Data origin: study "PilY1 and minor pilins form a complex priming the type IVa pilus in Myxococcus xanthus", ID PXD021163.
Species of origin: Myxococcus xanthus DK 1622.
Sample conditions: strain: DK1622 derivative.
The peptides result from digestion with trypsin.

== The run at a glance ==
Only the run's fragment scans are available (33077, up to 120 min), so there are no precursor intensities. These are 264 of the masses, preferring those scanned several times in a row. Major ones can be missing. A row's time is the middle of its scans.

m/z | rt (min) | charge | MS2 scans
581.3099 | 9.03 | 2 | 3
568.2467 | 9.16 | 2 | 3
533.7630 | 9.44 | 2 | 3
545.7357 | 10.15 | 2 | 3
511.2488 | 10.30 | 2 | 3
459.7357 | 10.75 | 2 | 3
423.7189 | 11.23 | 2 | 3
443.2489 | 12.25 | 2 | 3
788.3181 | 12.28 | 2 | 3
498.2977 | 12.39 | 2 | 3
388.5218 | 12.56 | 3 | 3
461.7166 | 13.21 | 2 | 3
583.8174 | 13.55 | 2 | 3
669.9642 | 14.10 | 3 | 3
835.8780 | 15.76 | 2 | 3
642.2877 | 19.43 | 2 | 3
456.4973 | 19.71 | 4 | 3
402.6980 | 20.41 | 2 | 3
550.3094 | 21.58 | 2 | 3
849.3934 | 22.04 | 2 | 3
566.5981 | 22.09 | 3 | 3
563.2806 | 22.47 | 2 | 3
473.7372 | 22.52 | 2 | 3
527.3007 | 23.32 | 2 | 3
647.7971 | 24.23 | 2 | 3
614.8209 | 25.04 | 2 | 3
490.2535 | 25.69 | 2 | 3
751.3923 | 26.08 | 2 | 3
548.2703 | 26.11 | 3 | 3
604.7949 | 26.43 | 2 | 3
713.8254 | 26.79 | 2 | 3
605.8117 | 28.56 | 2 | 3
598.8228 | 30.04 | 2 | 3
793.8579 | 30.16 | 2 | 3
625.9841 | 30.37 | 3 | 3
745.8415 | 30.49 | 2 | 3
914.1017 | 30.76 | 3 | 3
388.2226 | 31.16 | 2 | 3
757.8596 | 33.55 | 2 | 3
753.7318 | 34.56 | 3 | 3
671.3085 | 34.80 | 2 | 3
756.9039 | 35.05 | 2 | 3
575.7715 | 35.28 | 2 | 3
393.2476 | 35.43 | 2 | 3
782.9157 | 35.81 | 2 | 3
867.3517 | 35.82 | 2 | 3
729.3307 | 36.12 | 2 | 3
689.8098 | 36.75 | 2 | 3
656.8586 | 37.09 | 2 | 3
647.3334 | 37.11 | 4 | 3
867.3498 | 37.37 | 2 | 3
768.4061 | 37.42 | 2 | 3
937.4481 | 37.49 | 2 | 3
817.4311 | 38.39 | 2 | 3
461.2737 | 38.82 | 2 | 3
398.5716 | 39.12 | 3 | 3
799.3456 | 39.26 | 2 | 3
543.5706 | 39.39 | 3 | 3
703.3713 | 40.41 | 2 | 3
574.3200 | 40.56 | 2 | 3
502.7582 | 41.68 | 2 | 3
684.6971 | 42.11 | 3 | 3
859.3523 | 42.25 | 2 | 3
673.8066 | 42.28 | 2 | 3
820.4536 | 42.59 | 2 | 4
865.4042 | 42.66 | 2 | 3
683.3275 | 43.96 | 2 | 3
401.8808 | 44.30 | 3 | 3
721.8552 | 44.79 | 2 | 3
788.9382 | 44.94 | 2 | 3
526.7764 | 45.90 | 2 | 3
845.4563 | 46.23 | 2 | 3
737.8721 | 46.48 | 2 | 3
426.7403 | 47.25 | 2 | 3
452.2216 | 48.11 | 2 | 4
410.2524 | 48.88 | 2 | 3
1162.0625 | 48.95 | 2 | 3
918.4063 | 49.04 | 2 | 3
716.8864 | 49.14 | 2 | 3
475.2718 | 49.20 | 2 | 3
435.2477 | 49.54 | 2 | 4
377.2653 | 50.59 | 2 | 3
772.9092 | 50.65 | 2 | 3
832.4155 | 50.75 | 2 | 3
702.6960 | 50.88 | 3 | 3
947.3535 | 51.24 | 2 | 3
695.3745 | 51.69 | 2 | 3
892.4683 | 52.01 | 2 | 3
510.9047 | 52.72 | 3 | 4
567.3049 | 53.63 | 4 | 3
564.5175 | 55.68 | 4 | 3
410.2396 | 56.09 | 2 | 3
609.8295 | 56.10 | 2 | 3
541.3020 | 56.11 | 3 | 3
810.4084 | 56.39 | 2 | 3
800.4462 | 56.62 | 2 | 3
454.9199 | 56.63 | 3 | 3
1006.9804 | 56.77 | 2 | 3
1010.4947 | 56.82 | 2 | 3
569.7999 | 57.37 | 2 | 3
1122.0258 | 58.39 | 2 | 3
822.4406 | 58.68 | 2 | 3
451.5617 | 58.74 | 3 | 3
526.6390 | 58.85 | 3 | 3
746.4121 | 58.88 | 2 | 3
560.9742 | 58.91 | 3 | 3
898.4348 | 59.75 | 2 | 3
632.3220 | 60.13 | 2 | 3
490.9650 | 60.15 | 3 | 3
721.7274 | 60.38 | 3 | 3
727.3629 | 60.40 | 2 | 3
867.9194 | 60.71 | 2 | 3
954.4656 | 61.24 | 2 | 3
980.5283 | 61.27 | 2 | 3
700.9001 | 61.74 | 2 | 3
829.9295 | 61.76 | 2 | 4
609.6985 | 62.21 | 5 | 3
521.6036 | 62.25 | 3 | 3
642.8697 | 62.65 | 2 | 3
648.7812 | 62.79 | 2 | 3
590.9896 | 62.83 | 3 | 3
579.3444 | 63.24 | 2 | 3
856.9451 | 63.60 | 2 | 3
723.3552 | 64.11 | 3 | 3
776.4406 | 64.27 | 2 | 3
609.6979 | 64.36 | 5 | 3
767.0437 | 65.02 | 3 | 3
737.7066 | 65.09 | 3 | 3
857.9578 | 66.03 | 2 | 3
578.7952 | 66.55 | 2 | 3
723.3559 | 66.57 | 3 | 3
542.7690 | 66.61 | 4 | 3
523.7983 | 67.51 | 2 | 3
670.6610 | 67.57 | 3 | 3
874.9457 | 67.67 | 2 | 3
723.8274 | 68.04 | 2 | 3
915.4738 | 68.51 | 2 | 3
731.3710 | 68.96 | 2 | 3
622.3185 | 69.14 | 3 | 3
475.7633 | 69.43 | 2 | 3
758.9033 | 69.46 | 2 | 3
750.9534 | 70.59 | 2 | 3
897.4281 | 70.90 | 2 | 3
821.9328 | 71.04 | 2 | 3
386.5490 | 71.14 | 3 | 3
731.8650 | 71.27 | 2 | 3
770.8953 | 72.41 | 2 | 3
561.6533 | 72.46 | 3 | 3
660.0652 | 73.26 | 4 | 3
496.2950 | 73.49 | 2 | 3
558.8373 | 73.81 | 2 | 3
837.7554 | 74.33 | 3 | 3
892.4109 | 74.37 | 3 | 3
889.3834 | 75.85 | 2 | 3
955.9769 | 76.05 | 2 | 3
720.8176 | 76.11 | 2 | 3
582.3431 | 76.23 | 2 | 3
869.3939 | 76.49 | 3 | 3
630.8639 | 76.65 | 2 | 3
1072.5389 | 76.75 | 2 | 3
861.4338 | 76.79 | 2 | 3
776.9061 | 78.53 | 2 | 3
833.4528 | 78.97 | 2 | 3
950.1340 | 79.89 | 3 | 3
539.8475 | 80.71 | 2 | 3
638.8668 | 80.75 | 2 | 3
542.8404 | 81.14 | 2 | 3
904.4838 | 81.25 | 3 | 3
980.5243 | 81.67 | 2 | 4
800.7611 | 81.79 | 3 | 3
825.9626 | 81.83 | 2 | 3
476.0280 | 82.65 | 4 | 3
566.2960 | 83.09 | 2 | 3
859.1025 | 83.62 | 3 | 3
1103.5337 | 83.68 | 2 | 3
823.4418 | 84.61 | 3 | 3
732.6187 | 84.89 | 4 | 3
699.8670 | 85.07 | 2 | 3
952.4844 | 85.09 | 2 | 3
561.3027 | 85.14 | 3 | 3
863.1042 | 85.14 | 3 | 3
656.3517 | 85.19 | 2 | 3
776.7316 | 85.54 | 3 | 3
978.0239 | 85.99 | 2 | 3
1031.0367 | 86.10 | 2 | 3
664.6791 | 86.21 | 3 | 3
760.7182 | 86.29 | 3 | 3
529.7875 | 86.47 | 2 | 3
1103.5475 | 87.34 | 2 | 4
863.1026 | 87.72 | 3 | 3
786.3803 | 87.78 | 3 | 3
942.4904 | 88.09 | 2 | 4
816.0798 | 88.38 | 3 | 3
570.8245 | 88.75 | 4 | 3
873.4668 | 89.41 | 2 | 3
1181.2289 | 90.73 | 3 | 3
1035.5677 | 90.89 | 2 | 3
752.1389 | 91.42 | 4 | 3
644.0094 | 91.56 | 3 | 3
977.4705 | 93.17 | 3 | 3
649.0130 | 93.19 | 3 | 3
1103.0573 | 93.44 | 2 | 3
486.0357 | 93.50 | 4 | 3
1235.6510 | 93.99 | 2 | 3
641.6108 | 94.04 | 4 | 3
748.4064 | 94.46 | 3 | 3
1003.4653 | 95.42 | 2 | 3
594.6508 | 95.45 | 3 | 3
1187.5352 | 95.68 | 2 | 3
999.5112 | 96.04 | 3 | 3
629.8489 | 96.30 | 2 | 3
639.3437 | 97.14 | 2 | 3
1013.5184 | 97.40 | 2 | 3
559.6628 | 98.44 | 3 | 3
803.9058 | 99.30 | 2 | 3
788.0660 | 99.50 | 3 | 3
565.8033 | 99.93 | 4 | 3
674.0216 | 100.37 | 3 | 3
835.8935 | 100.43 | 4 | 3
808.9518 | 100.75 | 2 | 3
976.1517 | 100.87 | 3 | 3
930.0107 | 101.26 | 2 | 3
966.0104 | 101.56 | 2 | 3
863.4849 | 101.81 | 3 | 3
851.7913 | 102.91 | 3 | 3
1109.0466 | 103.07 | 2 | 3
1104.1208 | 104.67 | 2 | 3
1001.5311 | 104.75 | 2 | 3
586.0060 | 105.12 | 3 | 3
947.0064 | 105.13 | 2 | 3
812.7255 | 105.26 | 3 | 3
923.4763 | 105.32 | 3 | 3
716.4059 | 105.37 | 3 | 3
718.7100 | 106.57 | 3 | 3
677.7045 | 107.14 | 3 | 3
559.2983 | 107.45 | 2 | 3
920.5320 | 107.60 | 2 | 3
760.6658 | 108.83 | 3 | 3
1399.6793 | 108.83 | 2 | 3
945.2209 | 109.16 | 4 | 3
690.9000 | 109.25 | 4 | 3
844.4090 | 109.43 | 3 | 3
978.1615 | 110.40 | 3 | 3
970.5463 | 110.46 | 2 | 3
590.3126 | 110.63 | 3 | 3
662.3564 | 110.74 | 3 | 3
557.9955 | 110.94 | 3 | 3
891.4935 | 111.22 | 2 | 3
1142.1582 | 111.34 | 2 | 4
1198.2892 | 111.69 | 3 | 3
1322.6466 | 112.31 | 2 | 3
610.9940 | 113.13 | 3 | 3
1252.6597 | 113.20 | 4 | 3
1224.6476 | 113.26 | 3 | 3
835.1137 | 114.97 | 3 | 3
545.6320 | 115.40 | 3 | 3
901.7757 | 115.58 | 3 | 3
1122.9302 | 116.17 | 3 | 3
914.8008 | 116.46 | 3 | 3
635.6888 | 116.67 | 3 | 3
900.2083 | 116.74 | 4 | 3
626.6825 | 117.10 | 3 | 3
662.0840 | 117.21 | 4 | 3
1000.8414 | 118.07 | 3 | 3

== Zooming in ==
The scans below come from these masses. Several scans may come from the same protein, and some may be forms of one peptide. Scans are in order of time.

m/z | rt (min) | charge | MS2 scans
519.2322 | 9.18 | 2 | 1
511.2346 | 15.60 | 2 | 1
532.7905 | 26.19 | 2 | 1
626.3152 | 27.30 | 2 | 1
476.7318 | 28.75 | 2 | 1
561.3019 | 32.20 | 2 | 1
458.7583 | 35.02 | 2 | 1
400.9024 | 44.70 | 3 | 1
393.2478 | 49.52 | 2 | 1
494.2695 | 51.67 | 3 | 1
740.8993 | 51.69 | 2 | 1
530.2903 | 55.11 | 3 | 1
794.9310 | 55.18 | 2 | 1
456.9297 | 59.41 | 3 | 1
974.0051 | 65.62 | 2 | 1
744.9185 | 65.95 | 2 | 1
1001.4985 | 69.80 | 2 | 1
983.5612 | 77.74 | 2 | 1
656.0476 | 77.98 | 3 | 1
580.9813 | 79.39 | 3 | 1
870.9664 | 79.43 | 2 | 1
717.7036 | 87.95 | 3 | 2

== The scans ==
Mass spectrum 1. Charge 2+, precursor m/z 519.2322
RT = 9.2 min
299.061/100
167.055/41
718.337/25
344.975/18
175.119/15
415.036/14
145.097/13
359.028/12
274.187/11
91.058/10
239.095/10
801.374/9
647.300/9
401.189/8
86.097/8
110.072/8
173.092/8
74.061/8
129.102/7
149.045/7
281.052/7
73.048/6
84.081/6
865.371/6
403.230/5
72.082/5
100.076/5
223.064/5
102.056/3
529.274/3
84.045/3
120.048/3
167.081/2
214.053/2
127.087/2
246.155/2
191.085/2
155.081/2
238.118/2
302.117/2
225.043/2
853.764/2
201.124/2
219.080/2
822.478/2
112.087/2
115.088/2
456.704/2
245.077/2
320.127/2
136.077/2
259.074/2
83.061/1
Peaks accounted for: y1 at 175.119; y2 at 274.187; y3 at 403.230; y5 at 647.300; y6 at 718.337; y7 at 865.371; b2 at 173.092; b3 at 320.127; y7-CH4SO at 801.374; b2-H2O at 155.081; b3-H2O at 302.117; a2 at 145.097; imm(V) at 72.082; imm(T) at 74.061; imm(E-H2O) at 84.045; imm(E) at 102.056; imm(R-NH3) at 112.087
Hits:
#1 ATM[Oxidation]AEDEVR, probability 0.99

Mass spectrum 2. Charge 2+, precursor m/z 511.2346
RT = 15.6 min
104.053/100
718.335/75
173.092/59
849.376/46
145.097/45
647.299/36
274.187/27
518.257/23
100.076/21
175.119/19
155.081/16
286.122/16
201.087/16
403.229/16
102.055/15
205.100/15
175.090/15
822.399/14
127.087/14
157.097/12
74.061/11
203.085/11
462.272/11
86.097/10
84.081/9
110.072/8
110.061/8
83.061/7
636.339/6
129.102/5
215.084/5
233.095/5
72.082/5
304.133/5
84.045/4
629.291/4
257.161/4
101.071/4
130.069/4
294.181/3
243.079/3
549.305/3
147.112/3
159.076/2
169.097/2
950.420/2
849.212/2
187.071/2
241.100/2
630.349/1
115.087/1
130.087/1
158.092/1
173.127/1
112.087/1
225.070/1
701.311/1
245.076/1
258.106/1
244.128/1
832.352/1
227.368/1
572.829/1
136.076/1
Relative to scan 1, the neutral mass is about 16.00 Da lighter. Recurring here: that scan's b2, y1, y2, y3, y5 and y6. Moved by the same mass: scan 1's b3 to 304.133, y7 to 849.376.
Peaks accounted for: y1 at 175.119; y2 at 274.187; y3 at 403.229; y4 at 518.257; y5 at 647.299; y6 at 718.335; y7 at 849.376; y8 at 950.420; b2 at 173.092; b3 at 304.133; y1-NH3 at 158.092; y2-NH3 at 257.161; y5-H2O at 629.291; y6-NH3 at 701.311; y7-NH3 at 832.352; b2-H2O at 155.081; b3-H2O at 286.122; a2 at 145.097; internal-MA-CO at 175.090; internal-MA at 203.085; internal-TM-CO at 205.100; internal-TM-H2O at 215.084; internal-TM at 233.095; internal-ED at 245.076; imm(V) at 72.082; imm(T) at 74.061; imm(E-H2O) at 84.045; imm(E) at 102.055; imm(M) at 104.053; imm(R-NH3) at 112.087
Hits:
#1 ATMAEDEVR, probability 0.99
Likely also present: AEGESSPAFK [z=2] - y1 at 147.112; b2 at 201.087; b3 at 258.106; y2 at 294.181; y4 at 462.272; y5 at 549.305; y6 at 636.339; y8 at 822.399

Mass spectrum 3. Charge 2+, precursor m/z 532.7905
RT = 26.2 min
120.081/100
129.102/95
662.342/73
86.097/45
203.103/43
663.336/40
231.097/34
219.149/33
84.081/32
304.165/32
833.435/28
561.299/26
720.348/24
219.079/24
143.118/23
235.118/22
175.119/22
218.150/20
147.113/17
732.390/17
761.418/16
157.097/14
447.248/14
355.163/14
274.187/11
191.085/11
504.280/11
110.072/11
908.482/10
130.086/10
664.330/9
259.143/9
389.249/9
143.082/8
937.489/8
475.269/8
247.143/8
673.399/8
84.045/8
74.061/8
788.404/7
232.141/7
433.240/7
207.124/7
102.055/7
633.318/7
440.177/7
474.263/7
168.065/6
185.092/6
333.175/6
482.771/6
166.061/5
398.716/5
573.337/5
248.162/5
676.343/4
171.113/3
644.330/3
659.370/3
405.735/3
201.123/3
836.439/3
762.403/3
Peaks accounted for: y1 at 147.113; y2 at 248.162; y4 at 433.240; y7 at 662.342; y8 at 761.418; y9 at 908.482; b2 at 157.097; b3 at 304.165; b5 at 504.280; b6 at 561.299; y1-NH3 at 130.086; y7-H2O at 644.330; a2 at 129.102; imm(T) at 74.061; imm(Q-NH3) at 84.045; imm(K-NH3) at 84.081; imm(F) at 120.081
Hits:
#1 GVFVTGAGQTK, probability 0.99

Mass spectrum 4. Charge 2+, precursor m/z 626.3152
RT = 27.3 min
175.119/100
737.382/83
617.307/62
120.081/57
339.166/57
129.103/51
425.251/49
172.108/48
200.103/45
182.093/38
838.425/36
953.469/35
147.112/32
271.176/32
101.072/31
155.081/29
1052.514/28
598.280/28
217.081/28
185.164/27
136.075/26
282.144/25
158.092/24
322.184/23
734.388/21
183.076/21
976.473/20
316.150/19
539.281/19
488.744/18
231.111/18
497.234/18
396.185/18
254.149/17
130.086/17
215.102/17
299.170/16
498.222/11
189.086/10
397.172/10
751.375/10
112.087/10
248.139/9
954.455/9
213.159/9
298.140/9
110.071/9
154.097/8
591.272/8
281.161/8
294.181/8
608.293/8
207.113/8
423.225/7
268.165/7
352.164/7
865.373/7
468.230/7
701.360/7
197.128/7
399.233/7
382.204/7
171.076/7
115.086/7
Peaks accounted for: y1 at 147.112; y2 at 294.181; y5 at 539.281; y7 at 737.382; y8 at 838.425; y10 at 1052.514; b2 at 200.103; b3 at 299.170; y1-H2O at 129.103; y1-NH3 at 130.086; y9-H2O(2+) at 468.230; b2-H2O at 182.093; b2-NH3 at 183.076; b3-H2O at 281.161; b3-NH3 at 282.144; b4-H2O at 396.185; b4-NH3 at 397.172; b5-H2O at 497.234; b5-NH3 at 498.222; a1 at 101.072; a2 at 172.108; a3 at 271.176; parent-H2O(2+) at 617.307; internal-ST-H2O at 171.076; internal-ST at 189.086; internal-VD at 215.102; internal-DT at 217.081; internal-VDT-H2O at 298.140; internal-VDT at 316.150; internal-PTGSTF at 591.272; imm(F) at 120.081
Hits:
#1 QAVDTPTGSTFK, probability 0.99

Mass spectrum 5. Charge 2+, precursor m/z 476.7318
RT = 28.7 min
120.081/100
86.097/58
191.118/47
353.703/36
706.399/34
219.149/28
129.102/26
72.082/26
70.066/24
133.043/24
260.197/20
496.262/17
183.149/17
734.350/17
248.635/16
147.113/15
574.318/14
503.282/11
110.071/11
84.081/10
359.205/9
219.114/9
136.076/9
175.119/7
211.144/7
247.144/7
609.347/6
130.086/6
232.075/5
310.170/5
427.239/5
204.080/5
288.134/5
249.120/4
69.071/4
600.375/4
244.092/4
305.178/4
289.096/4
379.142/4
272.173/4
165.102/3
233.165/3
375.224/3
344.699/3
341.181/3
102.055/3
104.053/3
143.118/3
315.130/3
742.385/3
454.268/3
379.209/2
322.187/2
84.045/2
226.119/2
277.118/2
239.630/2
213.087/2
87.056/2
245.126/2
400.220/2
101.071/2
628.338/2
Peaks accounted for: y1 at 147.113; y2 at 260.197; y3 at 375.224; y5 at 503.282; y6 at 574.318; y7 at 734.350; b2 at 219.114; b3 at 379.142; y1-H2O at 129.102; y1-NH3 at 130.086; a2 at 191.118; internal-C[Carbamidomethyl]A-CO at 204.080; internal-C[Carbamidomethyl]A at 232.075; internal-GAD at 244.092; internal-C[Carbamidomethyl]AG at 289.096; internal-AGAD at 315.130; imm(K-NH3) at 84.081; imm(L/I) at 86.097; imm(F) at 120.081; imm(C(cam)) at 133.043
Hits:
#1 AFC[Carbamidomethyl]AGADLK, probability 0.99
Likely also present: VFPLHSPR [z=2] - y1 at 175.119; b2 at 247.144; y2 at 272.173; y3 at 359.205; y4 at 496.262; y5 at 609.347; y6 at 706.399

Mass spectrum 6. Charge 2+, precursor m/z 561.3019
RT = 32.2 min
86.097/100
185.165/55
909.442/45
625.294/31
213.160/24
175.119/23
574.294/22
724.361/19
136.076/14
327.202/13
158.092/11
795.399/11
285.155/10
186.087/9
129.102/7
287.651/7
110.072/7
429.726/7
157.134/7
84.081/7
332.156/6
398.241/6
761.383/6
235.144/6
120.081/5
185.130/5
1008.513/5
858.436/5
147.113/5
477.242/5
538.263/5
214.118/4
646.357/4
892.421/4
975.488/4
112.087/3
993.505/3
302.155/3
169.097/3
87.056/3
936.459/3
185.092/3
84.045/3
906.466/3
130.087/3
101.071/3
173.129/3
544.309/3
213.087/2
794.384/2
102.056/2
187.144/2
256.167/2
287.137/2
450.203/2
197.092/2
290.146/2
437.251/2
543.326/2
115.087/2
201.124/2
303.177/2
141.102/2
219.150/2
Peaks accounted for: y1 at 175.119; y4 at 538.263; y5 at 625.294; y6 at 724.361; y7 at 795.399; y8 at 909.442; y9 at 1008.513; b2 at 213.160; b3 at 327.202; b4 at 398.241; y1-NH3 at 158.092; y2-NH3 at 287.137; y3-NH3 at 450.203; y8-NH3 at 892.421; a2 at 185.165; internal-NA at 186.087; internal-VN at 214.118; internal-VNA at 285.155; imm(E-H2O) at 84.045; imm(L/I) at 86.097; imm(N) at 87.056; imm(E) at 102.056; imm(R-NH3) at 112.087; imm(Y) at 136.076
Hits:
#1 IVNAVSAYER, probability 0.99
Likely also present: VLSHPASVDSIPSSAGR [z=3] - y3 at 303.177; b4 at 437.251; y5 at 477.242; y6 at 574.294; b9 at 906.466; b10 at 993.505

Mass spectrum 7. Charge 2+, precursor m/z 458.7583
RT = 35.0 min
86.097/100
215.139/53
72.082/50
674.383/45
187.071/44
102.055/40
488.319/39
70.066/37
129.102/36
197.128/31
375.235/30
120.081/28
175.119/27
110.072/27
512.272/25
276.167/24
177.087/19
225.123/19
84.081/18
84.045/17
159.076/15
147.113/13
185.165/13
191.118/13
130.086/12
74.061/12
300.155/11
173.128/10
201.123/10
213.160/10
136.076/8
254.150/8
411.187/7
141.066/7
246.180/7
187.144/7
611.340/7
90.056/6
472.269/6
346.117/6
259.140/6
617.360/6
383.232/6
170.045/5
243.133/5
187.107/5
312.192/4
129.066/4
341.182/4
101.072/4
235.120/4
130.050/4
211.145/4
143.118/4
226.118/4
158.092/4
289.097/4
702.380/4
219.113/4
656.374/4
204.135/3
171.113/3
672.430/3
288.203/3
Peaks accounted for: y1 at 175.119; y2 at 276.167; y3 at 375.235; y4 at 488.319; y5 at 617.360; y6 at 674.383; b2 at 243.133; b3 at 300.155; y1-NH3 at 158.092; y2-NH3 at 259.140; y6-H2O at 656.374; b2-H2O at 225.123; b4-H2O at 411.187; a1 at 102.055; a2 at 215.139; internal-LG-CO at 143.118; internal-GE-CO at 159.076; internal-LG at 171.113; internal-VT-CO at 173.128; internal-LV-CO at 185.165; internal-GE at 187.071; internal-VT at 201.123; internal-LV at 213.160; imm(V) at 72.082; imm(T) at 74.061; imm(E-H2O) at 84.045; imm(L/I) at 86.097
Hits:
#1 ELGELVTR, probability 0.99

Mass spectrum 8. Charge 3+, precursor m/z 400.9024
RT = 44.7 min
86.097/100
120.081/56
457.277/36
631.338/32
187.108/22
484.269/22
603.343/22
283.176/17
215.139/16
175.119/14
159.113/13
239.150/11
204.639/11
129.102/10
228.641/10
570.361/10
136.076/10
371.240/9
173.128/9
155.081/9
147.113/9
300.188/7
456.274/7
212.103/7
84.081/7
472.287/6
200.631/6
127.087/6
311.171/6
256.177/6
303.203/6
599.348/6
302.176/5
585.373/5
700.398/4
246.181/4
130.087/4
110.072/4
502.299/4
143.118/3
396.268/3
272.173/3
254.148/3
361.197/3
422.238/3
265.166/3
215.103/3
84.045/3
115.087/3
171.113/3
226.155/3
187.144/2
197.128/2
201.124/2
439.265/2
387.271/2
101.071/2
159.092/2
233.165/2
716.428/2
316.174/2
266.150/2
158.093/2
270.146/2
Peaks accounted for: y1 at 147.113; y2 at 246.181; y3 at 303.203; y4(2+) at 200.631; y5 at 457.277; y6 at 570.361; b2 at 256.177; b4 at 484.269; b5 at 631.338; b5(2+) at 316.174; y1-H2O at 129.102; y1-NH3 at 130.087; y7-NH3 at 700.398; b2-NH3 at 239.150; b2-NH3(2+) at 120.081; a4 at 456.274; a5 at 603.343; internal-GP-CO at 127.087; internal-IG-CO at 143.118; internal-GP at 155.081; internal-IG at 171.113; internal-GPG at 212.103; internal-PGV at 254.148; internal-GPGV at 311.171; imm(K-NH3) at 84.081; imm(L/I) at 86.097
Hits:
#1 VRPMFIGPGVK, probability 0.99

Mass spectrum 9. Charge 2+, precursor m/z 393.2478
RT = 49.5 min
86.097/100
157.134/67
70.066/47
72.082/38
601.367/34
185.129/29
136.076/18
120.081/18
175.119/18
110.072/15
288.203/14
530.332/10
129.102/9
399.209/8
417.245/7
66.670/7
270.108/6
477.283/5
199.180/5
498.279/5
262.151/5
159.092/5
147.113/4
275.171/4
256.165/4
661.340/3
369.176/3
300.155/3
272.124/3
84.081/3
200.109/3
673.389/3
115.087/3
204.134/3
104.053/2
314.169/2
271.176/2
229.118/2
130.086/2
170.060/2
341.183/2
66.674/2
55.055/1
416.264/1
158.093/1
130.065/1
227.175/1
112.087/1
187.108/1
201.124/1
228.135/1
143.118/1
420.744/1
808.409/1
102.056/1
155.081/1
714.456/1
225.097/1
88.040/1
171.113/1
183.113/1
Peaks accounted for: y1 at 175.119; y2 at 288.203; y3 at 417.245; y4 at 530.332; y5 at 601.367; y6 at 714.456; b2 at 185.129; b3 at 256.165; y1-NH3 at 158.093; y2-NH3 at 271.176; a2 at 157.134; internal-ALE at 314.169; imm(L/I) at 86.097; imm(E) at 102.056; imm(R-NH3) at 112.087
Hits:
#1 ALALELR, probability 0.99

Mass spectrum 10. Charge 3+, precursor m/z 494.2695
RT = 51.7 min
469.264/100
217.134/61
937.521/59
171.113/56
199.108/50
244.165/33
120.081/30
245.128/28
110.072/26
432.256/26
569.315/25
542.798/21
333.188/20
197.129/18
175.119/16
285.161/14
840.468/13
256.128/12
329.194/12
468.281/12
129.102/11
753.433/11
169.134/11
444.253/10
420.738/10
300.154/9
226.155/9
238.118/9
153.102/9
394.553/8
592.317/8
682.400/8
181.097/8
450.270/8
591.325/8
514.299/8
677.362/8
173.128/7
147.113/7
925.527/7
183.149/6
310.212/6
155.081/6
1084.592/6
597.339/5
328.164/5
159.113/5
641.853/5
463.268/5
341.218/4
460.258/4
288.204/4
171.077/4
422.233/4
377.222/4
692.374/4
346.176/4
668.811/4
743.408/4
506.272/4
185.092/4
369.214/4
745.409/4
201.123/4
Peaks accounted for: y1 at 175.119; y3 at 333.188; y4 at 432.256; y5 at 569.315; y5(2+) at 285.161; y6 at 682.400; y7 at 753.433; y7(2+) at 377.222; y8 at 840.468; y8(2+) at 420.738; y9 at 937.521; y9(2+) at 469.264; y10 at 1084.592; y10(2+) at 542.798; y11(2+) at 591.325; y11(3+) at 394.553; y12(2+) at 641.853; b2 at 199.108; b3 at 300.154; y9-H2O(2+) at 460.258; b2-H2O at 181.097; a2 at 171.113; internal-PS at 185.092; internal-PF-CO at 217.134; internal-PSA-H2O at 238.118; internal-PF at 245.128; internal-PSA at 256.128; internal-TPF-H2O at 328.164; internal-TPF at 346.176; internal-PSAL at 369.214; internal-PSALH at 506.272; imm(H) at 110.072; imm(F) at 120.081
Hits:
#1 TPTPFPSALHVASR, probability 0.99

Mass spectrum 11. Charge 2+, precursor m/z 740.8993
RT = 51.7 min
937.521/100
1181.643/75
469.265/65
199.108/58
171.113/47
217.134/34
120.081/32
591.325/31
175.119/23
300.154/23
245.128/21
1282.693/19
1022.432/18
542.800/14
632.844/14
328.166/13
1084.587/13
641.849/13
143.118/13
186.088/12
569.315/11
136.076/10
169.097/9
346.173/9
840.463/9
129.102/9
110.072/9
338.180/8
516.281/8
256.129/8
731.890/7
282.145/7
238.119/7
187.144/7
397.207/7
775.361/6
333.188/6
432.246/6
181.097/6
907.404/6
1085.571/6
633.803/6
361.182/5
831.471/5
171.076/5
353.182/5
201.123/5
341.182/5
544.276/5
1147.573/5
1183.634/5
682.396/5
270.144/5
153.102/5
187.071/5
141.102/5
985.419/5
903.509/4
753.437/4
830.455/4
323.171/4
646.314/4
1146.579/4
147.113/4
Same neutral mass as scan 10, in a different charge state and at about the same time. Recurring here: that scan's y7, y8, y9, y9(2+), y10, y10(2+), y11(2+) and y12(2+).
Peaks accounted for: y1 at 175.119; y3 at 333.188; y5 at 569.315; y6 at 682.396; y7 at 753.437; y8 at 840.463; y9 at 937.521; y9(2+) at 469.265; y10 at 1084.587; y10(2+) at 542.800; y11 at 1181.643; y11(2+) at 591.325; y12 at 1282.693; y12(2+) at 641.849; b2 at 199.108; b3 at 300.154; b4 at 397.207; b5 at 544.276; y12-H2O(2+) at 632.844; b2-H2O at 181.097; b3-H2O at 282.145; a2 at 171.113; a5 at 516.281; parent-H2O(2+) at 731.890; internal-PF-CO at 217.134; internal-PSA-H2O at 238.119; internal-PF at 245.128; internal-PSA at 256.129; internal-TPF-H2O at 328.166; internal-TPF at 346.173; imm(H) at 110.072; imm(F) at 120.081
Hits:
#1 TPTPFPSALHVASR, probability 0.99

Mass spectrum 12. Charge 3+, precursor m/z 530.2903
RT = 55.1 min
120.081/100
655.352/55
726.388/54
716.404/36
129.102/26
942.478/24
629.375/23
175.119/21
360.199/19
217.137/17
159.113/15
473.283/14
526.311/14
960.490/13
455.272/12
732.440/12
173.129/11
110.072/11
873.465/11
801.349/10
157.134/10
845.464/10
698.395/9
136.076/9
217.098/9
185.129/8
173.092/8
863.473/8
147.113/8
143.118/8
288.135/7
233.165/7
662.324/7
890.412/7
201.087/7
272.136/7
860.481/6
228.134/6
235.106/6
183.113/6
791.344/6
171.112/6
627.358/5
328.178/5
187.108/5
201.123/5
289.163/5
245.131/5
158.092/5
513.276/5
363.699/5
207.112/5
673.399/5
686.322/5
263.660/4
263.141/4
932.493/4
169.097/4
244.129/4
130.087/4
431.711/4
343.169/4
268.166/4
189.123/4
Peaks accounted for: y1 at 175.119; y2 at 289.163; y3 at 360.199; y4 at 473.283; y6 at 629.375; y7 at 716.404; y8 at 863.473; b4 at 455.272; b5 at 526.311; b5(2+) at 263.660; b6 at 655.352; b6(2+) at 328.178; b7 at 726.388; b7(2+) at 363.699; b8 at 873.465; b9 at 960.490; y1-NH3 at 158.092; y2-NH3 at 272.136; y3-NH3 at 343.169; y5-NH3 at 513.276; y7-H2O at 698.395; y8-H2O at 845.464; b9-H2O at 942.478; a6 at 627.358; a9 at 932.493; internal-GL-CO at 143.118; internal-LA-CO at 157.134; internal-SV-CO at 159.113; internal-SV-H2O at 169.097; internal-GL at 171.112; internal-AE-CO at 173.092; internal-LA at 185.129; internal-SV at 187.108; internal-AE at 201.087; internal-FS-CO at 207.112; internal-FS-H2O at 217.098; internal-IN at 228.134; internal-FS at 235.106; internal-SVG at 244.129; imm(F) at 120.081
Hits:
#1 RINAAEAFSVGLANR, probability 0.99

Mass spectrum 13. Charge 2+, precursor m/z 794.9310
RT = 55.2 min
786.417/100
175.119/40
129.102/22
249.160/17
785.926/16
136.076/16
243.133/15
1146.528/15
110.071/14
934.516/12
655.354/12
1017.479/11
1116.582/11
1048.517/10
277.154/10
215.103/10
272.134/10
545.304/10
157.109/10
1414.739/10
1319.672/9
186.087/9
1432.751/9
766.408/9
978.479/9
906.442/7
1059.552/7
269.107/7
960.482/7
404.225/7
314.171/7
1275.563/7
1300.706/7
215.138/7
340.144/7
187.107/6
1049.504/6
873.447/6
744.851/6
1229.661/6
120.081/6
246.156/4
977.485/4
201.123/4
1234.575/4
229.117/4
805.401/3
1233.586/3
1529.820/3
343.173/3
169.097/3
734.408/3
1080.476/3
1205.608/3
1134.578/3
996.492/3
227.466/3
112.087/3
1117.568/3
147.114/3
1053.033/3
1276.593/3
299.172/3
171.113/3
Same neutral mass as scan 12, at another charge and at about the same time. Recurring here: that scan's b6, b8, b9 and y1.
Peaks accounted for: y1 at 175.119; y9 at 934.516; y11 at 1134.578; y12 at 1205.608; y13 at 1319.672; y14 at 1432.751; b6 at 655.354; b8 at 873.447; b9 at 960.482; b10 at 1059.552; b11 at 1116.582; b12 at 1229.661; b13 at 1300.706; b14 at 1414.739; y1-H2O at 157.109; y2-NH3 at 272.134; y3-NH3 at 343.173; y11-NH3 at 1117.568; parent-H2O(2+) at 785.926; parent-NH3(2+) at 786.417; internal-SV-H2O at 169.097; internal-GL at 171.113; internal-NA at 186.087; internal-SV at 187.107; internal-INA at 299.172; imm(R-NH3) at 112.087; imm(F) at 120.081
Hits:
#1 RINAAEAFSVGLANR, probability 0.99

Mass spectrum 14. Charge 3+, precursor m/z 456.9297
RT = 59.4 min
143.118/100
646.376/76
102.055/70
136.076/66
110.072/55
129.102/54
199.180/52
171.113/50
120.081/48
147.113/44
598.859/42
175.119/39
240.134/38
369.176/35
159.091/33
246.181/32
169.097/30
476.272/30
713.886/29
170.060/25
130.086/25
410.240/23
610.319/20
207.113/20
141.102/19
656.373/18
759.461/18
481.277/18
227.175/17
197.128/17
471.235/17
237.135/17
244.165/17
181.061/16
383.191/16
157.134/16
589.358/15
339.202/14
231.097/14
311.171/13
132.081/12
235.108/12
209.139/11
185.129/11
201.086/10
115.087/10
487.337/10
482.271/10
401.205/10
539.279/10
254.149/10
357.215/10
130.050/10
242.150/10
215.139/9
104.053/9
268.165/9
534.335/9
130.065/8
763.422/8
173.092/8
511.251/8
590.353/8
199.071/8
Peaks accounted for: y1 at 147.113; y2 at 246.181; y4 at 476.272; y5 at 589.358; y6 at 646.376; y7 at 759.461; b2 at 171.113; b3 at 242.150; b4 at 339.202; b5 at 410.240; b6 at 481.277; b7 at 610.319; y1-H2O at 129.102; y1-NH3 at 130.086; y3-H2O at 357.215; a2 at 143.118; internal-AAP at 240.134; internal-AAPA at 311.171; internal-PAAE at 369.176; internal-GLTE at 401.205; internal-PAAELG at 539.279; imm(E) at 102.055
Hits:
#1 VAAPAAELGLTEVK, probability 0.99

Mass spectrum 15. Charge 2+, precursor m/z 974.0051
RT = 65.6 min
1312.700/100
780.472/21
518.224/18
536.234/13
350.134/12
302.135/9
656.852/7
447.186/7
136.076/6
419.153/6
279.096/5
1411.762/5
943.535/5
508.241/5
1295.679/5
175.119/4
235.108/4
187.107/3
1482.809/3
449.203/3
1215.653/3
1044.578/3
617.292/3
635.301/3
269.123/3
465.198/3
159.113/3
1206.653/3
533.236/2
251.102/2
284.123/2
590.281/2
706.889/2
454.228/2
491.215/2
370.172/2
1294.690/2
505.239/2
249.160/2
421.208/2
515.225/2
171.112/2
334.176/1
Peaks accounted for: y1 at 175.119; y8 at 780.472; y9 at 943.535; y10 at 1044.578; y12 at 1215.653; y13 at 1312.700; y13(2+) at 656.852; y14 at 1411.762; y15 at 1482.809; b2 at 187.107; b3 at 302.135; b4 at 465.198; b5 at 536.234; b6 at 635.301; y13-H2O at 1294.690; y13-NH3 at 1295.679; b3-H2O at 284.123; b4-H2O at 447.186; b5-H2O at 518.224; b6-H2O at 617.292; a2 at 159.113; a5 at 508.241; internal-AV at 171.112; internal-YA at 235.108; internal-DY-CO at 251.102; internal-PGN at 269.123; internal-DY at 279.096; internal-YAV at 334.176; internal-DYA at 350.134; internal-PGNT at 370.172; internal-VDYA at 449.203; internal-PGNTY at 533.236; imm(Y) at 136.076
Hits:
#1 SVDYAVPGNTYPGPVAAIR, probability 0.99

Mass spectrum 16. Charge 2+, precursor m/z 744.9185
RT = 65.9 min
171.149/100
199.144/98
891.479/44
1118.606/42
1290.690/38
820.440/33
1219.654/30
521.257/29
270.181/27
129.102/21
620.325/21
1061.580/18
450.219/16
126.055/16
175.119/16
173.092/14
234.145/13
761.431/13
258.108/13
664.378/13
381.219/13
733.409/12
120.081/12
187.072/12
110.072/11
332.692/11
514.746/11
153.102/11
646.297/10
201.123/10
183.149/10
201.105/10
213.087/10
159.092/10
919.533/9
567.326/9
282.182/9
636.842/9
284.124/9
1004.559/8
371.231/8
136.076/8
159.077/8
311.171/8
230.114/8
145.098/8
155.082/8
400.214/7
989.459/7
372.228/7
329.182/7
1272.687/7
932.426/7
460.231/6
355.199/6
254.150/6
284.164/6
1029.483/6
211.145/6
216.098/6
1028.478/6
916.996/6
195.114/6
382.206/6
Peaks accounted for: y2 at 234.145; y4 at 450.219; y5 at 521.257; y6 at 620.325; y7 at 733.409; y8 at 820.440; y9 at 891.479; y10 at 1004.559; y11 at 1061.580; y12 at 1118.606; y13 at 1219.654; y14 at 1290.690; b2 at 199.144; b3 at 270.181; b4 at 371.231; y1-H2O at 129.102; y14-H2O at 1272.687; y14-H2O(2+) at 636.842; a2 at 171.149; internal-AT-CO at 145.098; internal-AT-H2O at 155.082; internal-TG at 159.077; internal-AT at 173.092; internal-SL at 201.123; internal-TGG at 216.098; internal-ATG at 230.114; internal-VATG at 329.182
Hits:
#1 VVATGGLASLVASESK, probability 0.99

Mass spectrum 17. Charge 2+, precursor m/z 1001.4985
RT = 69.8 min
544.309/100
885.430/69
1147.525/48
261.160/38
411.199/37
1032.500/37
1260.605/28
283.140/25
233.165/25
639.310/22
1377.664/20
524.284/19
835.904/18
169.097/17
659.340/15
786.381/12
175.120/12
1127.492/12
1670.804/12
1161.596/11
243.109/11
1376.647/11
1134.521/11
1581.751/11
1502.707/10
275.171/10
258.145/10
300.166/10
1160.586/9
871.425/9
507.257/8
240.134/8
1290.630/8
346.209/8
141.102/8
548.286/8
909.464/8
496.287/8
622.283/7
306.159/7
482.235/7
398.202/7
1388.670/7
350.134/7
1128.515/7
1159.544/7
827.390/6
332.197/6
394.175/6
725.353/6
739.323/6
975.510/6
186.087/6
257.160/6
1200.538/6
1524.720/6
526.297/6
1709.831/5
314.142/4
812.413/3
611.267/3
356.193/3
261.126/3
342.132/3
Peaks accounted for: y2 at 275.171; y3 at 346.209; y5 at 544.309; y6 at 659.340; y8 at 885.430; y9 at 1032.500; y10 at 1147.525; y11 at 1260.605; y12 at 1388.670; y13 at 1502.707; y15 at 1670.804; y15(2+) at 835.904; y16(2+) at 871.425; b2 at 261.160; b3 at 332.197; y2-H2O at 257.160; y2-NH3 at 258.145; y5-H2O at 526.297; y15-NH3(2+) at 827.390; b16-H2O at 1709.831; a2 at 233.165; internal-AP-CO at 141.102; internal-AP at 169.097; internal-AN at 186.087; internal-APA at 240.134; internal-NQ at 243.109; internal-PAN at 283.140; internal-PED at 342.132; internal-NQI at 356.193; internal-PTAQ at 398.202; internal-PANQ at 411.199; internal-PANQI at 524.284; internal-PEDPTA at 611.267; internal-PANQID at 639.310
Hits:
#1 FLAPANQIDFPEDPTAQK, probability 0.99

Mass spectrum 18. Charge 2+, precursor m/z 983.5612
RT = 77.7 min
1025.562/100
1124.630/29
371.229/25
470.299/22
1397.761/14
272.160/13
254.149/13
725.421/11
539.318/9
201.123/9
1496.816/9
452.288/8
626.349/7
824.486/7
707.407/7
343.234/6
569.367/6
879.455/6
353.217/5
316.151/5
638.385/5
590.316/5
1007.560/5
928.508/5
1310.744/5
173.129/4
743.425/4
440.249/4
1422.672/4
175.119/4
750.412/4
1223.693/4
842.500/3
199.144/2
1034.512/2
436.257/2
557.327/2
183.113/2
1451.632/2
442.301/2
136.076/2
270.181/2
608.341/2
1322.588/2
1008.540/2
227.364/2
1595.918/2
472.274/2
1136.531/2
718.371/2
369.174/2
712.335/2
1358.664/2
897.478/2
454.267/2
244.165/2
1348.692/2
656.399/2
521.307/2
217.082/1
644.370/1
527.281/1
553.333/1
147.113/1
Peaks accounted for: y1 at 147.113; y5 at 590.316; y6 at 718.371; y8 at 928.508; y9 at 1025.562; y10 at 1124.630; y11 at 1223.693; y12 at 1310.744; y13 at 1397.761; y14 at 1496.816; y15 at 1595.918; b2 at 201.123; b3 at 272.160; b4 at 371.229; b5 at 470.299; b6 at 569.367; b7 at 656.399; b8 at 743.425; b9 at 842.500; y9-H2O at 1007.560; y9-NH3 at 1008.540; b2-H2O at 183.113; b3-H2O at 254.149; b4-H2O at 353.217; b5-H2O at 452.288; b7-H2O at 638.385; b8-H2O at 725.421; b9-H2O at 824.486; a2 at 173.129; a3 at 244.165; a4 at 343.234; a5 at 442.301; internal-VV at 199.144; internal-AVV at 270.181; internal-PPLQ at 436.257
Hits:
#1 VTAVVVSSVVPPLQSNLEK, probability 0.99

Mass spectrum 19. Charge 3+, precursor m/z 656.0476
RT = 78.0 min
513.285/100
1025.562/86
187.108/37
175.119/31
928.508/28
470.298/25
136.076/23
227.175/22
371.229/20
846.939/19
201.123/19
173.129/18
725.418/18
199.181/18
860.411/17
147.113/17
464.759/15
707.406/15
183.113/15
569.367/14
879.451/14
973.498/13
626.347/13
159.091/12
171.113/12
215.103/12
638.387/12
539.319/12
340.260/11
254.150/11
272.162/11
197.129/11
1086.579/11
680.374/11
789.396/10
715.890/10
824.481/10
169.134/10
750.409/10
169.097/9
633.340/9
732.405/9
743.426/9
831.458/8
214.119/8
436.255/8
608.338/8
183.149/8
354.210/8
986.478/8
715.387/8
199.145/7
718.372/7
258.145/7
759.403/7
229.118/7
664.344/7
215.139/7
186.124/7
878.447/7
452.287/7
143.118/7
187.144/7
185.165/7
The same neutral mass as scan 18, in a different charge state and at about the same time. Recurring here: scan 18's b4, b5, b6, b8, y1, y6, y8 and y9.
Peaks accounted for: y1 at 147.113; y6 at 718.372; y7 at 831.458; y8 at 928.508; y8(2+) at 464.759; y9 at 1025.562; y9(2+) at 513.285; b2 at 201.123; b3 at 272.162; b4 at 371.229; b5 at 470.298; b6 at 569.367; b8 at 743.426; y2-H2O at 258.145; b2-H2O at 183.113; b3-H2O at 254.150; b5-H2O at 452.287; b7-H2O at 638.387; b8-H2O at 725.418; b9-H2O at 824.481; a2 at 173.129; internal-AV-CO at 143.118; internal-VS-H2O at 169.097; internal-VP-CO at 169.134; internal-AV at 171.113; internal-VS at 187.108; internal-VP at 197.129; internal-VV at 199.145; internal-PPLQ at 436.255
Hits:
#1 VTAVVVSSVVPPLQSNLEK, probability 0.99

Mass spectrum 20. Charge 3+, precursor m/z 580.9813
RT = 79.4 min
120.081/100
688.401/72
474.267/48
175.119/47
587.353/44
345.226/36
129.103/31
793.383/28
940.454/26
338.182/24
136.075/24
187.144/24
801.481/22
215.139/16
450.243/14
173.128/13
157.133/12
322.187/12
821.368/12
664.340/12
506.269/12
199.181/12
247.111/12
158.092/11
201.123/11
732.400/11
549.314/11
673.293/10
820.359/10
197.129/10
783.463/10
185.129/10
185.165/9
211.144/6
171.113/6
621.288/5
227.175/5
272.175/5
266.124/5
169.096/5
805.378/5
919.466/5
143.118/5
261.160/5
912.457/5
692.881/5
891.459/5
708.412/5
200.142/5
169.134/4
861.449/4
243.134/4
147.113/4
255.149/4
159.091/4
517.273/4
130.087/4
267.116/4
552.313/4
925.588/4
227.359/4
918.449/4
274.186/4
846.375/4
Peaks accounted for: y1 at 175.119; y3 at 345.226; y4 at 474.267; y5 at 587.353; y6 at 688.401; y7 at 801.481; b2 at 185.129; b3 at 322.187; b4 at 450.243; b5 at 549.314; b6 at 664.340; b7 at 793.383; b8 at 940.454; y1-NH3 at 158.092; y7-H2O at 783.463; a2 at 157.133; a8 at 912.457; internal-GL-CO at 143.118; internal-GL at 171.113; internal-LT-CO at 187.144; internal-LT-H2O at 197.129; internal-LT at 215.139; internal-LE at 243.134; internal-FL at 261.160; internal-HQ at 266.124; imm(F) at 120.081
Hits:
#1 AIHQVDEFLTLEGLR, probability 0.99

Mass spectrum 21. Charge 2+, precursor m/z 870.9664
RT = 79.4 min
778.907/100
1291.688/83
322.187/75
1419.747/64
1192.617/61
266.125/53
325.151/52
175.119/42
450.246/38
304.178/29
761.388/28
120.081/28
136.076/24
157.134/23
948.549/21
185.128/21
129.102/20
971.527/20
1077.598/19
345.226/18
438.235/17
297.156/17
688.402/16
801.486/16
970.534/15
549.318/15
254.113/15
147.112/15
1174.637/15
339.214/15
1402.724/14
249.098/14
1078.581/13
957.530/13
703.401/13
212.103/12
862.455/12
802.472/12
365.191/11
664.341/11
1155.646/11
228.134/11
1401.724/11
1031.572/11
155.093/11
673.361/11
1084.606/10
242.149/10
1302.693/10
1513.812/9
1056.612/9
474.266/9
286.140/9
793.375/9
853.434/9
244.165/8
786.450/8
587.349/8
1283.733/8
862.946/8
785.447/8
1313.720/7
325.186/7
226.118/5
Same neutral mass as scan 20, in a different charge state and at about the same time. The peaks in common include that scan's b6, b7, y1, y3, y4, y5, y6 and y7.
Peaks accounted for: y1 at 175.119; y3 at 345.226; y4 at 474.266; y5 at 587.349; y6 at 688.402; y7 at 801.486; y8 at 948.549; y9 at 1077.598; y10 at 1192.617; y11 at 1291.688; y12 at 1419.747; y13(2+) at 778.907; b2 at 185.128; b3 at 322.187; b4 at 450.246; b5 at 549.318; b6 at 664.341; b7 at 793.375; y12-H2O at 1401.724; y12-NH3 at 1402.724; b3-H2O at 304.178; a2 at 157.134; parent-NH3(2+) at 862.455; internal-QV at 228.134; internal-HQ at 266.125; internal-HQV at 365.191; imm(F) at 120.081
Hits:
#1 AIHQVDEFLTLEGLR, probability 0.99

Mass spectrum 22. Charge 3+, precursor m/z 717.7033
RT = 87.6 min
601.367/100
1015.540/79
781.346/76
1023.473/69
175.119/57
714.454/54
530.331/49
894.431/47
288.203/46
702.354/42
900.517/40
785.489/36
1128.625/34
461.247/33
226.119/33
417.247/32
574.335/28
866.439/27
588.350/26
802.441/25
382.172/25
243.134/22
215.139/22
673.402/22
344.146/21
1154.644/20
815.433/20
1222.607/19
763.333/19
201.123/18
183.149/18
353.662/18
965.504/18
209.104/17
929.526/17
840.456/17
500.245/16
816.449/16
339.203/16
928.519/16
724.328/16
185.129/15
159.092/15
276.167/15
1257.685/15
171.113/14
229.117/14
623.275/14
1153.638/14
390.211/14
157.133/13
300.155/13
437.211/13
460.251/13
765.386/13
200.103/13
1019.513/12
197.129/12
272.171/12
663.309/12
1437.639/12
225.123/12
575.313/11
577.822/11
Against scan 9, this peptide measures about 1365.61 Da heavier. Recurring here: scan 9's y1, y2, y3, y4, y5 and y6.
Peaks accounted for: y1 at 175.119; y2 at 288.203; y3 at 417.247; y4 at 530.331; y5 at 601.367; y6 at 714.454; y7 at 785.489; y8 at 900.517; y9 at 1015.540; y10 at 1128.625; b2 at 209.104; b4 at 437.211; b6 at 623.275; b7 at 724.328; b8 at 781.346; b9 at 894.431; b10 at 1023.473; b14 at 1437.639; b7-H2O(2+) at 353.662; b8-H2O at 763.333; b8-H2O(2+) at 382.172; a9 at 866.439; internal-AI-CO at 157.133; internal-GL at 171.113; internal-AI at 185.129; internal-ID-CO at 201.123; internal-LE-CO at 215.139; internal-LE-H2O at 225.123; internal-ID at 229.117; internal-LE at 243.134; internal-AID at 300.155; internal-LDD at 344.146
Hits:
#1 HAIDEGTGLELDDALALELR, probability 0.99
Likely also present: AQSSDEIVVGAEYEVLANTR [z=3] - b2 at 200.103; y2 at 276.167; y3 at 390.211; y4 at 461.247; y5 at 574.335; y6 at 673.402; y7 at 802.441; y8 at 965.504; y11 at 1222.607

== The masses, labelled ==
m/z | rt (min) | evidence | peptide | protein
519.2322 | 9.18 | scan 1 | ATM[Oxidation]AEDEVR | Enoyl-CoA hydratase (A0A7Y4HFJ1)
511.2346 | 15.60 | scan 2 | ATMAEDEVR | Enoyl-CoA hydratase (A0A7Y4HFJ1)
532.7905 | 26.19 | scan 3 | GVFVTGAGQTK | Uncharacterized protein (Q1D9T8)
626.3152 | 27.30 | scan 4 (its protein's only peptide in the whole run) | QAVDTPTGSTFK | HAMP domain protein (Q1DCG8) (rests on one peptide)
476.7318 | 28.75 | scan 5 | AFC[Carbamidomethyl]AGADLK | Enoyl-CoA hydratase (A0A7Y4HFJ1)
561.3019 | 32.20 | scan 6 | IVNAVSAYER | coaX
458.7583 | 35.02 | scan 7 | ELGELVTR | Enoyl-CoA hydratase (A0A7Y4HFJ1)
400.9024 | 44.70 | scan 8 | VRPMFIGPGVK | coaX
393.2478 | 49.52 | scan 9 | ALALELR | Enoyl-CoA hydratase (A0A7Y4HFJ1)
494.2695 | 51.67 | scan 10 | TPTPFPSALHVASR | Uncharacterized protein (Q1D9T8)
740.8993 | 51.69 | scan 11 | TPTPFPSALHVASR | Uncharacterized protein (Q1D9T8)
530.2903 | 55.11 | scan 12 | RINAAEAFSVGLANR | Enoyl-CoA hydratase (A0A7Y4HFJ1)
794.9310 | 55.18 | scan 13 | RINAAEAFSVGLANR | Enoyl-CoA hydratase (A0A7Y4HFJ1)
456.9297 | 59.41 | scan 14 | VAAPAAELGLTEVK | Enoyl-CoA hydratase (A0A7Y4HFJ1)
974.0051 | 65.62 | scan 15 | SVDYAVPGNTYPGPVAAIR | Uncharacterized protein (Q1D9T8)
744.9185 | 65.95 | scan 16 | VVATGGLASLVASESK | coaX
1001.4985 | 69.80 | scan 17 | FLAPANQIDFPEDPTAQK | Uncharacterized protein (Q1D9T8)
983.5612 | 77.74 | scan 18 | VTAVVVSSVVPPLQSNLEK | coaX
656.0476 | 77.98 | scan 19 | VTAVVVSSVVPPLQSNLEK | coaX
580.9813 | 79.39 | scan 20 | AIHQVDEFLTLEGLR | coaX
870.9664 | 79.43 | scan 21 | AIHQVDEFLTLEGLR | coaX
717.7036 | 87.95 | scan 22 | HAIDEGTGLELDDALALELR | Enoyl-CoA hydratase (A0A7Y4HFJ1)

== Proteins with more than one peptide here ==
- Scans 1, 2, 5, 7, 9, 12, 13, 14 and 22: 7 peptides of Enoyl-CoA hydratase (HNV28_13080, A0A7Y4HFJ1). These scans cover residues 33-40, 59-67, 70-78, 121-134, 165-179 and 210-229 of its 258 residues.
- Scans 3, 10, 11, 15 and 17: 4 peptides of Uncharacterized protein (MXAN_2365, Q1D9T8). These scans cover residues 4-21, 508-526 and 541-565 of its 565 residues.
- Scans 6, 8, 16, 18, 19, 20 and 21: 5 peptides of Type III pantothenate kinase (coaX, Q1D4U7). These scans cover residues 57-75, 83-93, 111-120 and 217-247 of its 256 residues.